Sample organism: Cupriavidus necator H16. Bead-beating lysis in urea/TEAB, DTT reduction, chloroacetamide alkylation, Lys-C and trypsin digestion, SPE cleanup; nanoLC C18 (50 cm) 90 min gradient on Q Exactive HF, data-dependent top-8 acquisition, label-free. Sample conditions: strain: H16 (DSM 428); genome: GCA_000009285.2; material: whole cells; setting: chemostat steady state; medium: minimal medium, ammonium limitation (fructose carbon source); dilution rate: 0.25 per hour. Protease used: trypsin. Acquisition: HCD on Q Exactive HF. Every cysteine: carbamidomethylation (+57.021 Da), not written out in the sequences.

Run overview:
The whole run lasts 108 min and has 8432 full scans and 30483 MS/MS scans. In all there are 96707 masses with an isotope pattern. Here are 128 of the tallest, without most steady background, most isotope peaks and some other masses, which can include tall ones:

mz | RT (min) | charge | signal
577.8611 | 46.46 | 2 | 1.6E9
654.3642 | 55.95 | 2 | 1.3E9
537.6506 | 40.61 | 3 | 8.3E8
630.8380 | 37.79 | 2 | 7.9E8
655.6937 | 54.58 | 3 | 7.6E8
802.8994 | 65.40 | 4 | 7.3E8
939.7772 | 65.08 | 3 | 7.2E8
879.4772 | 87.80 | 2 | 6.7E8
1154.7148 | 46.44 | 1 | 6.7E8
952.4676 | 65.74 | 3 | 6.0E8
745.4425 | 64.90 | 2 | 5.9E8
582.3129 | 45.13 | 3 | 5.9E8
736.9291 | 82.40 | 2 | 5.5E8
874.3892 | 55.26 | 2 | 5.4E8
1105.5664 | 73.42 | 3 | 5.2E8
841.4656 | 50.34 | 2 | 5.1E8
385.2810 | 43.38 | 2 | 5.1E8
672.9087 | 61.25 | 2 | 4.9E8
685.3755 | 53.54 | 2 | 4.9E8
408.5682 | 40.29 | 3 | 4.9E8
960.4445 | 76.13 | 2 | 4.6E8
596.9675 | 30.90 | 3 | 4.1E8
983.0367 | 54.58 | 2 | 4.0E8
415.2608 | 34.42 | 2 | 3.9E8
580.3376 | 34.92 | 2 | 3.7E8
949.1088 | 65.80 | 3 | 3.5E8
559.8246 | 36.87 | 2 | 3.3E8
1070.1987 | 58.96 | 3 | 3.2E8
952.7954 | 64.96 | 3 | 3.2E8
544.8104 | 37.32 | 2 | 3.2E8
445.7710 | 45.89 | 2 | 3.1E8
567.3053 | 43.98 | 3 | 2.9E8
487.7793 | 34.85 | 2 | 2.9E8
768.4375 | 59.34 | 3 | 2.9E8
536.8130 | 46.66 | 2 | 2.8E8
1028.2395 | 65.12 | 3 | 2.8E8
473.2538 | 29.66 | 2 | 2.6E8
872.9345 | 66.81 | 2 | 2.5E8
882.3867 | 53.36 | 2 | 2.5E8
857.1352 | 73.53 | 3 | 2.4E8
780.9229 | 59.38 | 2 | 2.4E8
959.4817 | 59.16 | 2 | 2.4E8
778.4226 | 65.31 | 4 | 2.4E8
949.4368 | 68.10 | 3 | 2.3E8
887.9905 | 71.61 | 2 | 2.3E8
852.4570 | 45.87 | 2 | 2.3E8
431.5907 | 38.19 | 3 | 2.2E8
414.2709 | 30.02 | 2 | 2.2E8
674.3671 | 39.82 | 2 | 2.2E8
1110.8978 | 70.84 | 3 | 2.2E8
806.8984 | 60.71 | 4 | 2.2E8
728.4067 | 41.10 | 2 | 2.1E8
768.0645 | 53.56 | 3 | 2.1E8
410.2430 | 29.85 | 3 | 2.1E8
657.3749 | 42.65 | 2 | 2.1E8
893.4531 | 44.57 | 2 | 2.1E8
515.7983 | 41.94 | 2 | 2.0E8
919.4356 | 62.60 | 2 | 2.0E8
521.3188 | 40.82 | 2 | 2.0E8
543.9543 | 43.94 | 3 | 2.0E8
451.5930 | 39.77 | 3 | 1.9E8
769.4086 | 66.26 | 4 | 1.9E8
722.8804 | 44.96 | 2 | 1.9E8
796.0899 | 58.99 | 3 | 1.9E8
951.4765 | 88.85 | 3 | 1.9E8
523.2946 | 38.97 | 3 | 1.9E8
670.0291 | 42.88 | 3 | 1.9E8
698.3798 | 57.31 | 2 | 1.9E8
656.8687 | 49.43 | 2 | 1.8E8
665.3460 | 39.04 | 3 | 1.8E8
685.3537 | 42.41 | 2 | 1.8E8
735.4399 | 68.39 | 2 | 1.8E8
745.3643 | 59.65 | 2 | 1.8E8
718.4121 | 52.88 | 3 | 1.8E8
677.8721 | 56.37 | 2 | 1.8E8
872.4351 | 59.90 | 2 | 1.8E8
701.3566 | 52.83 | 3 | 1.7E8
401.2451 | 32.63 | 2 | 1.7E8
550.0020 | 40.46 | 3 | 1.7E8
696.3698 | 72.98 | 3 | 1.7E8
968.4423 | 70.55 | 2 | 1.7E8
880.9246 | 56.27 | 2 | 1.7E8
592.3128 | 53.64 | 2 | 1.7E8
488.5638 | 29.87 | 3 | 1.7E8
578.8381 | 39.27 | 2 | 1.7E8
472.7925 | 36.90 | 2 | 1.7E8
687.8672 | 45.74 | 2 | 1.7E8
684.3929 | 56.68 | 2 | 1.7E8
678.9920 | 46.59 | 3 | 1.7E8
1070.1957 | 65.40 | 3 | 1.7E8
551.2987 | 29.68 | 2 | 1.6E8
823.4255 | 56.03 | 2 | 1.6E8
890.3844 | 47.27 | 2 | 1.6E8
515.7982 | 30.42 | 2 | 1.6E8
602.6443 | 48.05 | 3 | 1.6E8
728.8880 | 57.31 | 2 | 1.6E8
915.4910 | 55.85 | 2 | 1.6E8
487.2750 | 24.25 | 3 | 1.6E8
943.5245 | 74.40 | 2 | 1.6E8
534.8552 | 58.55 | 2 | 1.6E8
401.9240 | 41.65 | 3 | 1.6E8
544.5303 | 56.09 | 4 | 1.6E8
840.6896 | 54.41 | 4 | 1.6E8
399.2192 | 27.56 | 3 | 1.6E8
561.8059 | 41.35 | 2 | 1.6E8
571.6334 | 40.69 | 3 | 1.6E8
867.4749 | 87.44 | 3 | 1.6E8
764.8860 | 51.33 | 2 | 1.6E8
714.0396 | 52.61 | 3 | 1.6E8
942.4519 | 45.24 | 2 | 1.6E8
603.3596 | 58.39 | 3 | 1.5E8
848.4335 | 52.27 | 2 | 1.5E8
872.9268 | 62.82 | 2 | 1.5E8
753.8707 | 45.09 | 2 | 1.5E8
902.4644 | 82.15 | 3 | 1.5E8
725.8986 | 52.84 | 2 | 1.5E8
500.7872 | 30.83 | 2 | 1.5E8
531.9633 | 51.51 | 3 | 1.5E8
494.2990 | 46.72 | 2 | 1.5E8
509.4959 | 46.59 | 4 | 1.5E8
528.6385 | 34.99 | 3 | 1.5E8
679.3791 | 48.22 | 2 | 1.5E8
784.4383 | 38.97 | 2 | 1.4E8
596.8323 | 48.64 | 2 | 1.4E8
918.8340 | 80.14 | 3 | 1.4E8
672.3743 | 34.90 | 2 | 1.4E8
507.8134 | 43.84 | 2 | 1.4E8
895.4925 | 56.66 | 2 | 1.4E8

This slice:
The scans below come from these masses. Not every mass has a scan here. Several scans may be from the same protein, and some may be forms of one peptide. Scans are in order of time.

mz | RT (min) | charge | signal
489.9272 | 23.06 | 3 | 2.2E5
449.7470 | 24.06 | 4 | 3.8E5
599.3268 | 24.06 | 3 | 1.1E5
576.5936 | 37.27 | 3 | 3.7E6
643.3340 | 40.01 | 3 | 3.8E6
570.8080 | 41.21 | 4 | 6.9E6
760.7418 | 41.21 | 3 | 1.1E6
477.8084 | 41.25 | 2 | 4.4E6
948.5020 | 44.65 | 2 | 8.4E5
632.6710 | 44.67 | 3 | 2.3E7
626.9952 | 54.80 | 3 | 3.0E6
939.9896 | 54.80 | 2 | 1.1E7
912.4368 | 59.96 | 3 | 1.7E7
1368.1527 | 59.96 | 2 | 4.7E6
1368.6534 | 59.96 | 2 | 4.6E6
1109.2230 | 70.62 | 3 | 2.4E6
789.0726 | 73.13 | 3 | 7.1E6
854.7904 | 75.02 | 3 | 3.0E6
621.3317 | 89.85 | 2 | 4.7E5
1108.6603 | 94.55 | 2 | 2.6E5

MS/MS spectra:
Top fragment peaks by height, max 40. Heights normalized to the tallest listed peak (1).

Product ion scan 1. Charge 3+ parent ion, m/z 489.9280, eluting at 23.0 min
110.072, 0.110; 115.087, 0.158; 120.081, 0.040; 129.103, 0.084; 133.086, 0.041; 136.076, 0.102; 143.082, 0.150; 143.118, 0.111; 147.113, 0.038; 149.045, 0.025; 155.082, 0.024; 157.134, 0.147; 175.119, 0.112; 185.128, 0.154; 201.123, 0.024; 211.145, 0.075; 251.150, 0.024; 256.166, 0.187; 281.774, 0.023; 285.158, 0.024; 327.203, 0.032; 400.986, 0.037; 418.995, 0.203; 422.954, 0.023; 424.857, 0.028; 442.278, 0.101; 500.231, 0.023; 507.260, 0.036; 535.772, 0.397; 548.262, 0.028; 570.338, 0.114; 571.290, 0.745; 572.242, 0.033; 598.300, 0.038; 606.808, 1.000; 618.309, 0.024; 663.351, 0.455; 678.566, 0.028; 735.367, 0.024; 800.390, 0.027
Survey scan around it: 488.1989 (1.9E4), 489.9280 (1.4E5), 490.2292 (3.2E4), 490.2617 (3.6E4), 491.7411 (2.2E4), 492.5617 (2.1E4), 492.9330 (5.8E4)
Proposed peptide: AALAAGGRDN(deam)GAPGIR (prob. 0.50); AALAAGGRDN(deam)GAPGLR (prob. 0.50)
Peak annotations (first sequence): y1 175.119 | y4 442.278 | y6 570.338 | y8 800.390 | y10++ 507.260 | y11++ 535.772 | y12++ 571.290 | y13++ 606.808 | y14++ 663.351 | b2 143.082 | b3 256.166 | b4 327.203 | y13-NH3++ 598.300 | a2 115.087 | int. PG 155.082 | int. AL-CO 157.134 | int. AL 185.128

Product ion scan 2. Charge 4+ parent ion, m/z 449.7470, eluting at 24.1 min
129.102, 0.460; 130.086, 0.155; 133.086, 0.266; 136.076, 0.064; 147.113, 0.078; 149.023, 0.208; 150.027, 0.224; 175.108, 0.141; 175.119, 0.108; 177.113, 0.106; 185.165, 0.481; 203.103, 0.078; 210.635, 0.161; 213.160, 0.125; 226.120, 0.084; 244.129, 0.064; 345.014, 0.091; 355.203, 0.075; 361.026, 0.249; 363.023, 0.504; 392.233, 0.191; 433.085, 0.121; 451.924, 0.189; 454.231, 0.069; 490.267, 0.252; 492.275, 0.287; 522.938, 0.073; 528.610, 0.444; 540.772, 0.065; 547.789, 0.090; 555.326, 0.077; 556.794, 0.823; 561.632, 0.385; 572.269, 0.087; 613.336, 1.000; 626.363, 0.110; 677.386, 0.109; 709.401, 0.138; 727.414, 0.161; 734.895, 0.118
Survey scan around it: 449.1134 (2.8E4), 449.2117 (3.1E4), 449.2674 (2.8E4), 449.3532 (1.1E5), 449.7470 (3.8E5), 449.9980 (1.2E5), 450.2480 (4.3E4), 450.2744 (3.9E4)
Proposed peptide: LVDDKLEAEGVQRPAR (prob. 0.99)
Peak annotations: y1 175.119 | y7++ 392.233 | y9++ 492.275 | y10++ 556.794 | y11++ 613.336 | y12++ 677.386 | y12+++ 451.924 | y13++ 734.895 | y13+++ 490.267 | y14+++ 528.610 | y15+++ 561.632 | b2 213.160 | y10-H2O++ 547.789 | a2 185.165 | int. DK 244.129

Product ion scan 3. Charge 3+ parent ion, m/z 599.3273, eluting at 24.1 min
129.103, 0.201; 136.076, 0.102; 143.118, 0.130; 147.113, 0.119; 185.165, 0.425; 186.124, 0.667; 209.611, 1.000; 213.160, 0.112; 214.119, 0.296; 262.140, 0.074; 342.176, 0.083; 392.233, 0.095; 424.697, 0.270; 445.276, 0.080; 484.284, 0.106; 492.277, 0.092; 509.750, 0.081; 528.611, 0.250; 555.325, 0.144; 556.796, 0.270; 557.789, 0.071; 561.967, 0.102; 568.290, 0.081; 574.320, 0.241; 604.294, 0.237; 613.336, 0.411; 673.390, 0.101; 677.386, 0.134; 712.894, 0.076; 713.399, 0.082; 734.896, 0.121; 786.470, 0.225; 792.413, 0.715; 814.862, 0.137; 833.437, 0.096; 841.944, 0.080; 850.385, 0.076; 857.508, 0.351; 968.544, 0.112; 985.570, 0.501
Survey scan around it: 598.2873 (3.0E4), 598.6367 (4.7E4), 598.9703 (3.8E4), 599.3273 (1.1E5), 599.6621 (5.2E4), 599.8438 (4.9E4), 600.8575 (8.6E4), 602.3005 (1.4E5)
Same neutral mass as scan 2, in a different charge state and at about the same time. Shared peaks include that scan's b2, y7++, y9++, y10++, y11++, y12++, y13++ and y14+++.
Proposed peptide: LVDDKLEAEGVQRPAR (prob. 0.99)
Peak annotations: y7++ 392.233 | y9++ 492.277 | y10++ 556.796 | y11++ 613.336 | y12++ 677.386 | y13++ 734.896 | y14++ 792.413 | y14+++ 528.611 | y15++ 841.944 | b2 213.160 | y15-NH3++ 833.437 | a2 185.165

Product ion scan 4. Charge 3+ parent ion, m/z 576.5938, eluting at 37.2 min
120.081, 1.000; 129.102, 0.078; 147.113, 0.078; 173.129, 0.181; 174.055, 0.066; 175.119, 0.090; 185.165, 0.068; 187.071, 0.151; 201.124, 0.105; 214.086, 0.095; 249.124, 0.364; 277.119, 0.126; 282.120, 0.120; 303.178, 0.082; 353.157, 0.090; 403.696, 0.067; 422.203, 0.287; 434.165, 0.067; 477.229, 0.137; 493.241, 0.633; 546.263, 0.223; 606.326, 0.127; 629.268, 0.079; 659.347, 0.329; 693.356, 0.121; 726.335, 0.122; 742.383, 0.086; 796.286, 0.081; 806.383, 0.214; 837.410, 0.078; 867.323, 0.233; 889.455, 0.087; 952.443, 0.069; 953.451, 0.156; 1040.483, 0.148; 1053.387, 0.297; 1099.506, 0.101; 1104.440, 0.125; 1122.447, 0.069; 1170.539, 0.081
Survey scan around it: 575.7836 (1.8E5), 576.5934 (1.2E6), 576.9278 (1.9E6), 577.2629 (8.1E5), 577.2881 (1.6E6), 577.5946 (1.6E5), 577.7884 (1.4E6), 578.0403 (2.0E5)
Proposed peptide: no reliable match

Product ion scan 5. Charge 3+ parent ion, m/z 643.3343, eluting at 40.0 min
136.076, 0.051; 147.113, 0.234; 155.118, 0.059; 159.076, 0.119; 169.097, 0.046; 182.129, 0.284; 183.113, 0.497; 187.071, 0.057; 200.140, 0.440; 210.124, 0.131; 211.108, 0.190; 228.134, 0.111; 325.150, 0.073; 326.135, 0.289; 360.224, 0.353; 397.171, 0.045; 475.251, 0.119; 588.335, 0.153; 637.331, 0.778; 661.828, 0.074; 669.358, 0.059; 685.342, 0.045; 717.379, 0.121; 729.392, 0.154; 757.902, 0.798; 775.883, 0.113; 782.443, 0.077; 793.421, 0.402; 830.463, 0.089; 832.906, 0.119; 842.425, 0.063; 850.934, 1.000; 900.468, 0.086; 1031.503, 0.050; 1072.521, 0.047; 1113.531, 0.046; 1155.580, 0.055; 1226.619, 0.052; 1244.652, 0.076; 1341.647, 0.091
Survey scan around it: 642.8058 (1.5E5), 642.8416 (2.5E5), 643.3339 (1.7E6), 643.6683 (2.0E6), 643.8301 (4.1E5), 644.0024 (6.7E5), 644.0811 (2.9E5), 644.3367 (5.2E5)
Proposed peptide: QVDAGGRPVW(diox)LEIDGGVK (prob. 0.85); something unlisted (prob. 0.15)
Peak annotations: y1 147.113 | y4 360.224 | y5 475.251 | y6 588.335 | y7 717.379 | y8 830.463 | y11 1244.652 | y13++ 729.392 | y14++ 757.902 | y15++ 793.421 | y16++ 850.934 | y17++ 900.468 | b2 228.134 | y9-NH3 1031.503 | y16-NH3++ 842.425 | b2-H2O 210.124 | b2-NH3 211.108 | b3-H2O 325.150 | b3-NH3 326.135 | b4-NH3 397.171 | b12-H2O++ 661.828 | b14-H2O++ 775.883 | b16-H2O++ 832.906 | a2 200.140 | precursor-H2O+++ 637.331 | int. DA-CO 159.076 | int. DA 187.071

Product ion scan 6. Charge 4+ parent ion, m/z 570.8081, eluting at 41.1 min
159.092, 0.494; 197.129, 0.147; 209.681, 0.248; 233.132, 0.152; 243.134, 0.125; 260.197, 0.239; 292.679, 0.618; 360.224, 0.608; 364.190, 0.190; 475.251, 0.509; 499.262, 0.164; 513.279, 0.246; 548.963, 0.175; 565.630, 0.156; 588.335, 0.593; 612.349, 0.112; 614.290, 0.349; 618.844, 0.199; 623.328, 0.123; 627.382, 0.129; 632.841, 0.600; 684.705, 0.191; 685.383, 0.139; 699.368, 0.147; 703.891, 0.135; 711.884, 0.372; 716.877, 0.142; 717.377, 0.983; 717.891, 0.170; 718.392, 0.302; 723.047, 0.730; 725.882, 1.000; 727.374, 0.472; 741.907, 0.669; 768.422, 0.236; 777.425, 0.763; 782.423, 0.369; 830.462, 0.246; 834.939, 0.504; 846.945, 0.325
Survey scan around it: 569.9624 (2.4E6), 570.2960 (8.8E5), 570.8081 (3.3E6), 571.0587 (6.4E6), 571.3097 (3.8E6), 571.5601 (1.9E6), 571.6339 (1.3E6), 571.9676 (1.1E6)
Against scan 5, this peptide measures about 352.22 Da heavier. Shared peaks include scan 5's y4, y5, y6, y7 and y8.
Proposed peptide: IDRQVDAGGRPVWLEIDGGVK (prob. 0.99)
Peak annotations: y4 360.224 | y5 475.251 | y6 588.335 | y7 717.377 | y8 830.462 | y14++ 741.907 | y15++ 777.425 | y16++ 834.939 | y19+++ 684.705 | y20+++ 723.047 | b4 513.279 | b5 612.349 | b6 727.374 | b6++ 364.190 | b12++ 632.841 | b13++ 725.882 | b14++ 782.423 | b15++ 846.945 | y7-H2O 699.368 | y15-H2O++ 768.422 | b13-H2O++ 716.877 | int. PV 197.129 | int. LE 243.134 | int. DRQV 499.262 | Imm-W 159.092

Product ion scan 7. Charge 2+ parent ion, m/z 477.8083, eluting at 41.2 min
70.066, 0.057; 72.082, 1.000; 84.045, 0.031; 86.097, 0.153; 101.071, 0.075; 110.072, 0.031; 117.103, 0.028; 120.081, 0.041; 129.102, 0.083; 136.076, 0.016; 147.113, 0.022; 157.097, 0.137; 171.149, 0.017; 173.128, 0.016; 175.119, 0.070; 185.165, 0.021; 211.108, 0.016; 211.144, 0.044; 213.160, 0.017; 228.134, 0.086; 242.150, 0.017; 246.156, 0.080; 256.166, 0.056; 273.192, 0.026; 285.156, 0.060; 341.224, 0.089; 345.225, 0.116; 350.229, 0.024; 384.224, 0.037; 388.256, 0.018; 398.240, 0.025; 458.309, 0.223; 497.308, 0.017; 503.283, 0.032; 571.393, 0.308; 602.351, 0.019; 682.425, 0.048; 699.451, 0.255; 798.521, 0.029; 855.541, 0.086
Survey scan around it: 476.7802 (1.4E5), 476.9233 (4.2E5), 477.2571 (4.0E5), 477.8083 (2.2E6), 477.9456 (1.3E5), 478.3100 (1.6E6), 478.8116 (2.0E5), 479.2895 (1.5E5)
Proposed peptide: VGVQLLVAR (prob. 0.99)
Peak annotations: y1 175.119 | y2 246.156 | y3 345.225 | y4 458.309 | y5 571.393 | y6 699.451 | y6++ 350.229 | y7 798.521 | y8 855.541 | b2 157.097 | b3 256.166 | b4 384.224 | b5 497.308 | y6-NH3 682.425 | a2 129.102 | int. LV-CO 185.165 | int. LV 213.160 | int. VQ 228.134 | int. QL 242.150 | int. GVQ 285.156 | int. GVQL 398.240 | Imm-V 72.082 | Imm-Q-NH3 84.045 | Imm-L/I 86.097 | Imm-Q 101.071

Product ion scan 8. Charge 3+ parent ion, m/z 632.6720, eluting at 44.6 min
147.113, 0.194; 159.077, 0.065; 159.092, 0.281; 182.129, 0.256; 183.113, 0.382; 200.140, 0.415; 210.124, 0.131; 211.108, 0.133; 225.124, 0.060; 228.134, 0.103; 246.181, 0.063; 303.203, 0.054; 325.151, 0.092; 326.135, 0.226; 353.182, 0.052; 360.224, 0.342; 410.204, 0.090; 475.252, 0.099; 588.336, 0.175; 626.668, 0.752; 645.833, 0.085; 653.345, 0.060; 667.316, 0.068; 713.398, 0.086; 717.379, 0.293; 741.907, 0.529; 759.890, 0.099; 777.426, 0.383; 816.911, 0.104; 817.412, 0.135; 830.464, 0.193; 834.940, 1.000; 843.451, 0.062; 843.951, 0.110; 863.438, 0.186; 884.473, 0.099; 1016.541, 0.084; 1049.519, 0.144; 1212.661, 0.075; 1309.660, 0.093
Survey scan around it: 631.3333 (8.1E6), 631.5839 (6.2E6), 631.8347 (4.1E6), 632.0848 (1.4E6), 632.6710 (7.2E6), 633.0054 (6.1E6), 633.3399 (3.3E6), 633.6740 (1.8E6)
Relative to scan 5, the neutral mass is about 31.99 Da lighter. Recurring here: that scan's b2, y1, y4, y5, y6, y7 and y8. Moved by the same mass, divided by the ion's charge: scan 5's y11 to 1212.661, y13++ to 713.398, y14++ to 741.907, y15++ to 777.426, y16++ to 834.940.
Proposed peptide: QVDAGGRPVWLEIDGGVK (prob. 0.99)
Peak annotations: y1 147.113 | y2 246.181 | y3 303.203 | y4 360.224 | y5 475.252 | y6 588.336 | y7 717.379 | y8 830.464 | y9 1016.541 | y11 1212.661 | y13++ 713.398 | y14++ 741.907 | y15++ 777.426 | y16++ 834.940 | y17++ 884.473 | b2 228.134 | b2-H2O 210.124 | b2-NH3 211.108 | b3-H2O 325.151 | b3-NH3 326.135 | b7-NH3 667.316 | b9-NH3 863.438 | b10-NH3 1049.519 | b12-H2O++ 645.833 | b14-H2O++ 759.890 | b16-H2O++ 816.911 | a2 200.140 | precursor-H2O+++ 626.668 | Imm-W 159.092 | b16-H2O++ isotope 817.412

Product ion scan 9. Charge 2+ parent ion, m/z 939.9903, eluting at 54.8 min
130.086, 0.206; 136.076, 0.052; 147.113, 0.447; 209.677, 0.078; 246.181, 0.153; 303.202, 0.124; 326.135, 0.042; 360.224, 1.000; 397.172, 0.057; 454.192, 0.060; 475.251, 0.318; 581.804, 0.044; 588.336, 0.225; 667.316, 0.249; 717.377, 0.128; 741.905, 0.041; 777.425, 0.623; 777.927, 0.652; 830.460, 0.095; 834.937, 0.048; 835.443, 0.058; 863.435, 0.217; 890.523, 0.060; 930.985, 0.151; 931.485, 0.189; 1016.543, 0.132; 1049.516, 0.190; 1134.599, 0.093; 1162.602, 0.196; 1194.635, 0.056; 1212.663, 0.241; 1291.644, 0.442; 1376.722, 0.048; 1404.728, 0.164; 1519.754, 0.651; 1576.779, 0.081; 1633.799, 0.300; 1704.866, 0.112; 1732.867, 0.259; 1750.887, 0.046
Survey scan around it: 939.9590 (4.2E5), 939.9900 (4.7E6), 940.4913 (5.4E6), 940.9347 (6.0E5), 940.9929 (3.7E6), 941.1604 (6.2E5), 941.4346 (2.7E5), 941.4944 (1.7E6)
Against scan 8, the neutral mass is about 17.03 Da lighter. The peaks in common include that scan's y6, y7, y8, y9, y11, y14++, y15++ and y16++.
Proposed peptide: (pyro)-QVDAGGRPVWLEIDGGVK (prob. 0.99)
Peak annotations: y1 147.113 | y2 246.181 | y3 303.202 | y4 360.224 | y5 475.251 | y6 588.336 | y7 717.377 | y8 830.460 | y9 1016.543 | y11 1212.663 | y14++ 741.905 | y15++ 777.425 | y16++ 834.937 | b3 326.135 | b4 397.172 | b5 454.192 | b7 667.316 | b9 863.435 | b10 1049.516 | b11 1162.602 | b11++ 581.804 | b12 1291.644 | b13 1404.728 | b14 1519.754 | b15 1576.779 | b16 1633.799 | b17 1732.867 | y1-NH3 130.086 | a9 835.443 | a11 1134.599 | a17 1704.866 | precursor-H2O++ 930.985 | y15++ isotope 777.927 | precursor-H2O++ isotope 931.485

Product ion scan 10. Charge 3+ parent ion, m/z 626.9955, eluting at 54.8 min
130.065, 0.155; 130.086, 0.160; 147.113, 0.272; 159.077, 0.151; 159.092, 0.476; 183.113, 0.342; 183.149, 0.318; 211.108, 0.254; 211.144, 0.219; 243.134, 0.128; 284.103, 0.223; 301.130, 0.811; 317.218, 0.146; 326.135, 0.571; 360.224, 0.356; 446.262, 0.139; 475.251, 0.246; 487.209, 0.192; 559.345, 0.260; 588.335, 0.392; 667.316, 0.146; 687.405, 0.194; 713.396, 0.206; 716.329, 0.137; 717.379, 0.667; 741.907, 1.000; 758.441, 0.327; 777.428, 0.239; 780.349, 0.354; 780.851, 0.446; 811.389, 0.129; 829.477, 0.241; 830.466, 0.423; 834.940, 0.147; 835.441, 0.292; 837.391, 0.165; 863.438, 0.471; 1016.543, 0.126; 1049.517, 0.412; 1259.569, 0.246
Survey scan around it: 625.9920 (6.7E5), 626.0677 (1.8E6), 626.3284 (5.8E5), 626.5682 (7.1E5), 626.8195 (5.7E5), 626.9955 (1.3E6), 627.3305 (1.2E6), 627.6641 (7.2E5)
The same neutral mass as scan 9, at another charge and at about the same time. The peaks in common include scan 9's y5, y6, y7, y8, y9, y14++, y15++ and y16++.
Proposed peptide: (pyro)-QVDAGGRPVWLEIDGGVK (prob. 0.99)
Peak annotations: y1 147.113 | y4 360.224 | y5 475.251 | y6 588.335 | y7 717.379 | y8 830.466 | y9 1016.543 | y13++ 713.396 | y14++ 741.907 | y15++ 777.428 | y16++ 834.940 | b2 211.108 | b3 326.135 | b7 667.316 | b9 863.438 | b10 1049.517 | y1-NH3 130.086 | a2 183.113 | a9 835.441 | int. LE 243.134 | Imm-W 159.092
Another precursor seems to contribute: YHWFDIRPADEELAAQLEAVK, charge 4, m/z 626.07; its peaks: b2 301.130 | y3 317.218 | y4 446.262 | b3 487.209 | y5 559.345 | y6 687.405 | y7 758.441 | y8 829.477

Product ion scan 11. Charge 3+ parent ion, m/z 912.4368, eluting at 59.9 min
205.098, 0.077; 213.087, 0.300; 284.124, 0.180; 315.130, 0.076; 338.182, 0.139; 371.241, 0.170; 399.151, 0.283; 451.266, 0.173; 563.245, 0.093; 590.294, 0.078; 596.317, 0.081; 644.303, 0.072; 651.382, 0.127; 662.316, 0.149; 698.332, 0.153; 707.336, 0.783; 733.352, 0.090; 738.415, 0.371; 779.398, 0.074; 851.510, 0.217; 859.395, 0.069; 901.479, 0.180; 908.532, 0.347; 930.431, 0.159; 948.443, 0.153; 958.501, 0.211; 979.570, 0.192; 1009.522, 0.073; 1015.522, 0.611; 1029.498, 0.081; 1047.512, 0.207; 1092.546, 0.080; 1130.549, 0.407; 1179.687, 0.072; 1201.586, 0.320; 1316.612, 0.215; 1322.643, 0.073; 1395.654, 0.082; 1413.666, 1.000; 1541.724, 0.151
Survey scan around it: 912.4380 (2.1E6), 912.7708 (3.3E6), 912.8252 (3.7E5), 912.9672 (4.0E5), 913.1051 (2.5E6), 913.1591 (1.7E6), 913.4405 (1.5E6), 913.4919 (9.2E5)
Proposed peptide: AGADTFVAGSAVFGAPDADGGYSSILYR (prob. 0.99)
Peak annotations: y2 338.182 | y3 451.266 | y5 651.382 | y6 738.415 | y7 901.479 | y8 958.501 | y9 1015.522 | y10 1130.549 | y11 1201.586 | y12 1316.612 | y13 1413.666 | y13++ 707.336 | y15 1541.724 | b4 315.130 | b6 563.245 | b7 662.316 | b8 733.352 | b11 948.443 | b12 1047.512 | b15 1322.643 | y13-H2O 1395.654 | y13-H2O++ 698.332 | b7-H2O 644.303 | b10-H2O 859.395 | b11-H2O 930.431 | b12-H2O 1029.498 | int. FG 205.098 | int. PD 213.087 | int. APD 284.124 | int. PDAD 399.151
Another precursor seems to contribute: VPAPESTDVLTVSNFSLAGPGGAVVPVR, charge 3, m/z 912.82; its peaks: y3 371.241 | y9 851.510 | y10 908.532 | y11 979.570 | b10 1009.522 | y13 1179.687

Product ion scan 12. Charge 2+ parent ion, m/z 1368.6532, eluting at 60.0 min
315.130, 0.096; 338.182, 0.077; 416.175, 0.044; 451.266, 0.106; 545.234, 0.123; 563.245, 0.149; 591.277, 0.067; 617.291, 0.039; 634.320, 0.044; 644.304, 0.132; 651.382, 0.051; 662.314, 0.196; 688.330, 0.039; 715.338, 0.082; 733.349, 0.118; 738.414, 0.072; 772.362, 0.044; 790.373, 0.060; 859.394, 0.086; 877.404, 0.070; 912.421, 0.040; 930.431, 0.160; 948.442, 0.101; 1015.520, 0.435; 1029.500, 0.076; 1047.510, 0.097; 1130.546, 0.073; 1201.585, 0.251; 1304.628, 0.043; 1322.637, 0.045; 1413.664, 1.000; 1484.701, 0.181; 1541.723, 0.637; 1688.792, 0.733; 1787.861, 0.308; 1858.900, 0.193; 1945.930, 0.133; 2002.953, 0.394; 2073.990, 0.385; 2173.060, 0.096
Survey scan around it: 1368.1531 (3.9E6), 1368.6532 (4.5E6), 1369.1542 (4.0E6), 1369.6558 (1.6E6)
Proposed peptide: AGADTFVAGSAVFGAPDADGGYSSILYR via the M+1 peak (prob. 0.99)
Peak annotations: y2 338.182 | y3 451.266 | y5 651.382 | y6 738.414 | y9 1015.520 | y10 1130.546 | y11 1201.585 | y13 1413.664 | y14 1484.701 | y15 1541.723 | y16 1688.792 | y17 1787.861 | y18 1858.900 | y19 1945.930 | y20 2002.953 | y21 2073.990 | y22 2173.060 | b4 315.130 | b5 416.175 | b6 563.245 | b7 662.314 | b8 733.349 | b9 790.373 | b10 877.404 | b11 948.442 | b12 1047.510 | b15 1322.637 | b6-H2O 545.234 | b7-H2O 644.304 | b8-H2O 715.338 | b9-H2O 772.362 | b10-H2O 859.394 | b11-H2O 930.431 | b12-H2O 1029.500 | b15-H2O 1304.628 | a7 634.320

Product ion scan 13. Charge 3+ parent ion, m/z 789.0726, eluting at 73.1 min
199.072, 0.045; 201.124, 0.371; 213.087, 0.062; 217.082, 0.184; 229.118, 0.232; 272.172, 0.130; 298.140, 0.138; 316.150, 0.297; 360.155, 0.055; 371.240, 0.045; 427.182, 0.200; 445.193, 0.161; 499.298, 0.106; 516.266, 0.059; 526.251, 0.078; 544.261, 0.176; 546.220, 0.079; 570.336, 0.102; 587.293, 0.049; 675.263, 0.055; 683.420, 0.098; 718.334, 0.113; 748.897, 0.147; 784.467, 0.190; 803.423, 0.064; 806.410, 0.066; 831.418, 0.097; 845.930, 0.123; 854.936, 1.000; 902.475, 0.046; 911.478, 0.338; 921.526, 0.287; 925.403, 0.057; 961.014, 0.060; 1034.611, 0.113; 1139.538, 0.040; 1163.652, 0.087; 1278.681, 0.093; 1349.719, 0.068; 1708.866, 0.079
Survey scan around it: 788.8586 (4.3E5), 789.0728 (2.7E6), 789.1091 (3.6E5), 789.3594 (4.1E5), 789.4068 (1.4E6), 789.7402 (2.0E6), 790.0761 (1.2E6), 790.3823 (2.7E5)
Proposed peptide: DLSEVLPDFADELHTLAGAVPR (prob. 0.99)
Peak annotations: y2 272.172 | y3 371.240 | y5 499.298 | y6 570.336 | y7 683.420 | y8 784.467 | y9 921.526 | y10 1034.611 | y11 1163.652 | y12 1278.681 | y13 1349.719 | y14++ 748.897 | y15++ 806.410 | y16 1708.866 | y16++ 854.936 | y17++ 911.478 | y18++ 961.014 | b2 229.118 | b3 316.150 | b4 445.193 | b5 544.261 | y16-H2O++ 845.930 | y17-H2O++ 902.475 | b3-H2O 298.140 | b4-H2O 427.182 | b5-H2O 526.251 | a2 201.124 | a5 516.266 | int. SE-H2O 199.072 | int. PD 213.087 | int. SE 217.082 | int. PDF 360.155 | int. PDFAD 546.220 | int. PDFADE 675.263

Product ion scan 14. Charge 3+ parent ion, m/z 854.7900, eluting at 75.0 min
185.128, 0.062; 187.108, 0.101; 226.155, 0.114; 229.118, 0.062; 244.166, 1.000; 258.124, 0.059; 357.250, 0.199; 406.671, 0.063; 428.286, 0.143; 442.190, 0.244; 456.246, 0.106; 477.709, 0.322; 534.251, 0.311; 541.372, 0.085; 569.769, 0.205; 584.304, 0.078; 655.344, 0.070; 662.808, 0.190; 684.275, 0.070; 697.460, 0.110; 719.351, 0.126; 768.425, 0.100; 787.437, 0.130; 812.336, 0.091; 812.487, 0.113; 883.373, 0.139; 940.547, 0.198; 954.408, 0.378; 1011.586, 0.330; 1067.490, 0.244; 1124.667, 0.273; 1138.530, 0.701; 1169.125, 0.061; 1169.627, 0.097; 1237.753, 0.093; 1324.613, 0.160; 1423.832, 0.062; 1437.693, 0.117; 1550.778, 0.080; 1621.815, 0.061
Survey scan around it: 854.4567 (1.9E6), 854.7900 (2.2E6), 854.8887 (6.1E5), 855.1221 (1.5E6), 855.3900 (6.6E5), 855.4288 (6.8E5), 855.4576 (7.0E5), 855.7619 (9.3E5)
Proposed peptide: DHGMTAAQAALAWLLAQDGVIAIPK via the M+1 peak (prob. 0.99)
Peak annotations: y2 244.166 | y3 357.250 | y4 428.286 | y5 541.372 | y7 697.460 | y8 812.487 | y9 940.547 | y10 1011.586 | y11 1124.667 | y12 1237.753 | y13 1423.832 | b7 684.275 | b8 812.336 | b8++ 406.671 | b9 883.373 | b9++ 442.190 | b10 954.408 | b10++ 477.709 | b11 1067.490 | b11++ 534.251 | b12 1138.530 | b12++ 569.769 | b13 1324.613 | b13++ 662.808 | b14 1437.693 | b14++ 719.351 | b15 1550.778 | b16 1621.815 | y2-H2O 226.155 | int. AL 185.128 | int. AW 258.124

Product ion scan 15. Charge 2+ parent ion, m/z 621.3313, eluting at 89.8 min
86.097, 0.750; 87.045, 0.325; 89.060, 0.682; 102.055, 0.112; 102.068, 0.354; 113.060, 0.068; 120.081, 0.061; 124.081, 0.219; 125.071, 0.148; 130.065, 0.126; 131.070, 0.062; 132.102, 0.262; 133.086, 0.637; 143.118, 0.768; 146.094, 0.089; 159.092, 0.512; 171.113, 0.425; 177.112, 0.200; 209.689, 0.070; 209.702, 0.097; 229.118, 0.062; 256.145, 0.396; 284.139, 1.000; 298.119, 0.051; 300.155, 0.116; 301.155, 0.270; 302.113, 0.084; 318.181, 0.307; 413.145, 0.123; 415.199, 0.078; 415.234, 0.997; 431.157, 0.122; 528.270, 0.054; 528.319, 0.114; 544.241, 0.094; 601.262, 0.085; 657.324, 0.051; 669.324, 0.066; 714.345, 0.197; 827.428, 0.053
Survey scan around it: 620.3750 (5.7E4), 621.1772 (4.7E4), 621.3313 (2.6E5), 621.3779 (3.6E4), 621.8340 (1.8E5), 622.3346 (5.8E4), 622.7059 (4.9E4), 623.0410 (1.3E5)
Proposed peptide: GIEWDLLPWL (prob. 0.99)
Peak annotations: y1 132.102 | y2 318.181 | y3 415.234 | y4 528.319 | b2 171.113 | b3 300.155 | b5 601.262 | b6 714.345 | b7 827.428 | a2 143.118 | int. DL 229.118 | int. PW-CO 256.145 | int. PW 284.139 | int. WD 302.113 | int. EWD-H2O 413.145 | int. WDL 415.199 | int. EWD 431.157 | int. IEWD 544.241 | Imm-L/I 86.097 | Imm-E 102.055 | Imm-W 159.092

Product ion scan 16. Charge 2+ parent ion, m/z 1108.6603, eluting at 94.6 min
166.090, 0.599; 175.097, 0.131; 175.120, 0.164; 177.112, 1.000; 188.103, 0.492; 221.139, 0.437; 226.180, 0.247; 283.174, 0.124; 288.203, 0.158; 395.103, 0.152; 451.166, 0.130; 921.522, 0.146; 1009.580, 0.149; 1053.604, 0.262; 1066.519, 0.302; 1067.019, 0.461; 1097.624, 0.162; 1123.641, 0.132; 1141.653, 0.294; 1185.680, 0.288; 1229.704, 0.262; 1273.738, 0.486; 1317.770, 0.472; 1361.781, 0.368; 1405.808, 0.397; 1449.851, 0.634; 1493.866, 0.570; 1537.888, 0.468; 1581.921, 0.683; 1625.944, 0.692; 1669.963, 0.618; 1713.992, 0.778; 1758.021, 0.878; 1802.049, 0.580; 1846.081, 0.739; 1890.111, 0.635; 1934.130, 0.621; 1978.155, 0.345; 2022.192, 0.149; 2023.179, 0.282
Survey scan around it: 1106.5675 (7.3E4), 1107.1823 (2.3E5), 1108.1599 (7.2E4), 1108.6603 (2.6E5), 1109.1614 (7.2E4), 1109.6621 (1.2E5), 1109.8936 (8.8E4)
Proposed peptide: none found

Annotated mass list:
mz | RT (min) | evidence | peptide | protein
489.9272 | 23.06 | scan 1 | AALAAGGRDN(deam)GAPGIR (I or L uncertain) | Lactoylglutathione lyase or related lyase (Q0KFG3)
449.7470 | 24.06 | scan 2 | LVDDKLEAEGVQRPAR | glcF
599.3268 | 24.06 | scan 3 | LVDDKLEAEGVQRPAR | glcF
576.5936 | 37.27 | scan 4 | unlabelled | -
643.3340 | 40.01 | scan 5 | QVDAGGRPVW(diox)LEIDGGVK | rpe1
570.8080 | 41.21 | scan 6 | IDRQVDAGGRPVWLEIDGGVK | rpe1
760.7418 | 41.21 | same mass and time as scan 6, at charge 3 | IDRQVDAGGRPVWLEIDGGVK | rpe1
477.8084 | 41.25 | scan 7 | VGVQLLVAR | glcF
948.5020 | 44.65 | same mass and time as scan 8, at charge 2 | QVDAGGRPVWLEIDGGVK | rpe1
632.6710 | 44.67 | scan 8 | QVDAGGRPVWLEIDGGVK | rpe1
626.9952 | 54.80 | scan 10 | (pyro)-QVDAGGRPVWLEIDGGVK | rpe1
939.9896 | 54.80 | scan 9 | (pyro)-QVDAGGRPVWLEIDGGVK | rpe1
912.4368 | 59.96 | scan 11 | AGADTFVAGSAVFGAPDADGGYSSILYR | rpe1
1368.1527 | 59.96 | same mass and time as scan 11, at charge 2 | AGADTFVAGSAVFGAPDADGGYSSILYR | rpe1
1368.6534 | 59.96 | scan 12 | AGADTFVAGSAVFGAPDADGGYSSILYR via the M+1 peak | rpe1
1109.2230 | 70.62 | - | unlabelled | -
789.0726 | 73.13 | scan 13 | DLSEVLPDFADELHTLAGAVPR | glcF
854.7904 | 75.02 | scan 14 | DHGMTAAQAALAWLLAQDGVIAIPK via the M+1 peak | Aldehyde reductase, related to diketogulonate reductase (Q0K6W0)
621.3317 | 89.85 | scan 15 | GIEWDLLPWL | Aldehyde reductase, related to diketogulonate reductase (Q0K6W0)
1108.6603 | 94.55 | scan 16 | unlabelled | -

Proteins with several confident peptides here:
- Scans 2, 3, 7 and 13: 3 peptides of Glycolate oxidase iron-sulfur subunit (glcF, Q0K749). These scans cover residues 101-116, 203-211 and 288-309 of its 417 residues.
- Scans 5, 6, 8, 9, 10, 11 and 12: 3 peptides of Ribulose-phosphate 3-epimerase 1 (rpe1, P40117). These scans cover residues 176-196 and 206-233 of its 241 residues.
- Scans 14 and 15: 2 peptides of Aldehyde reductase, related to diketogulonate reductase (H16_A3186, Q0K6W0). These scans cover residues 172-181 and 211-235 of its 277 residues.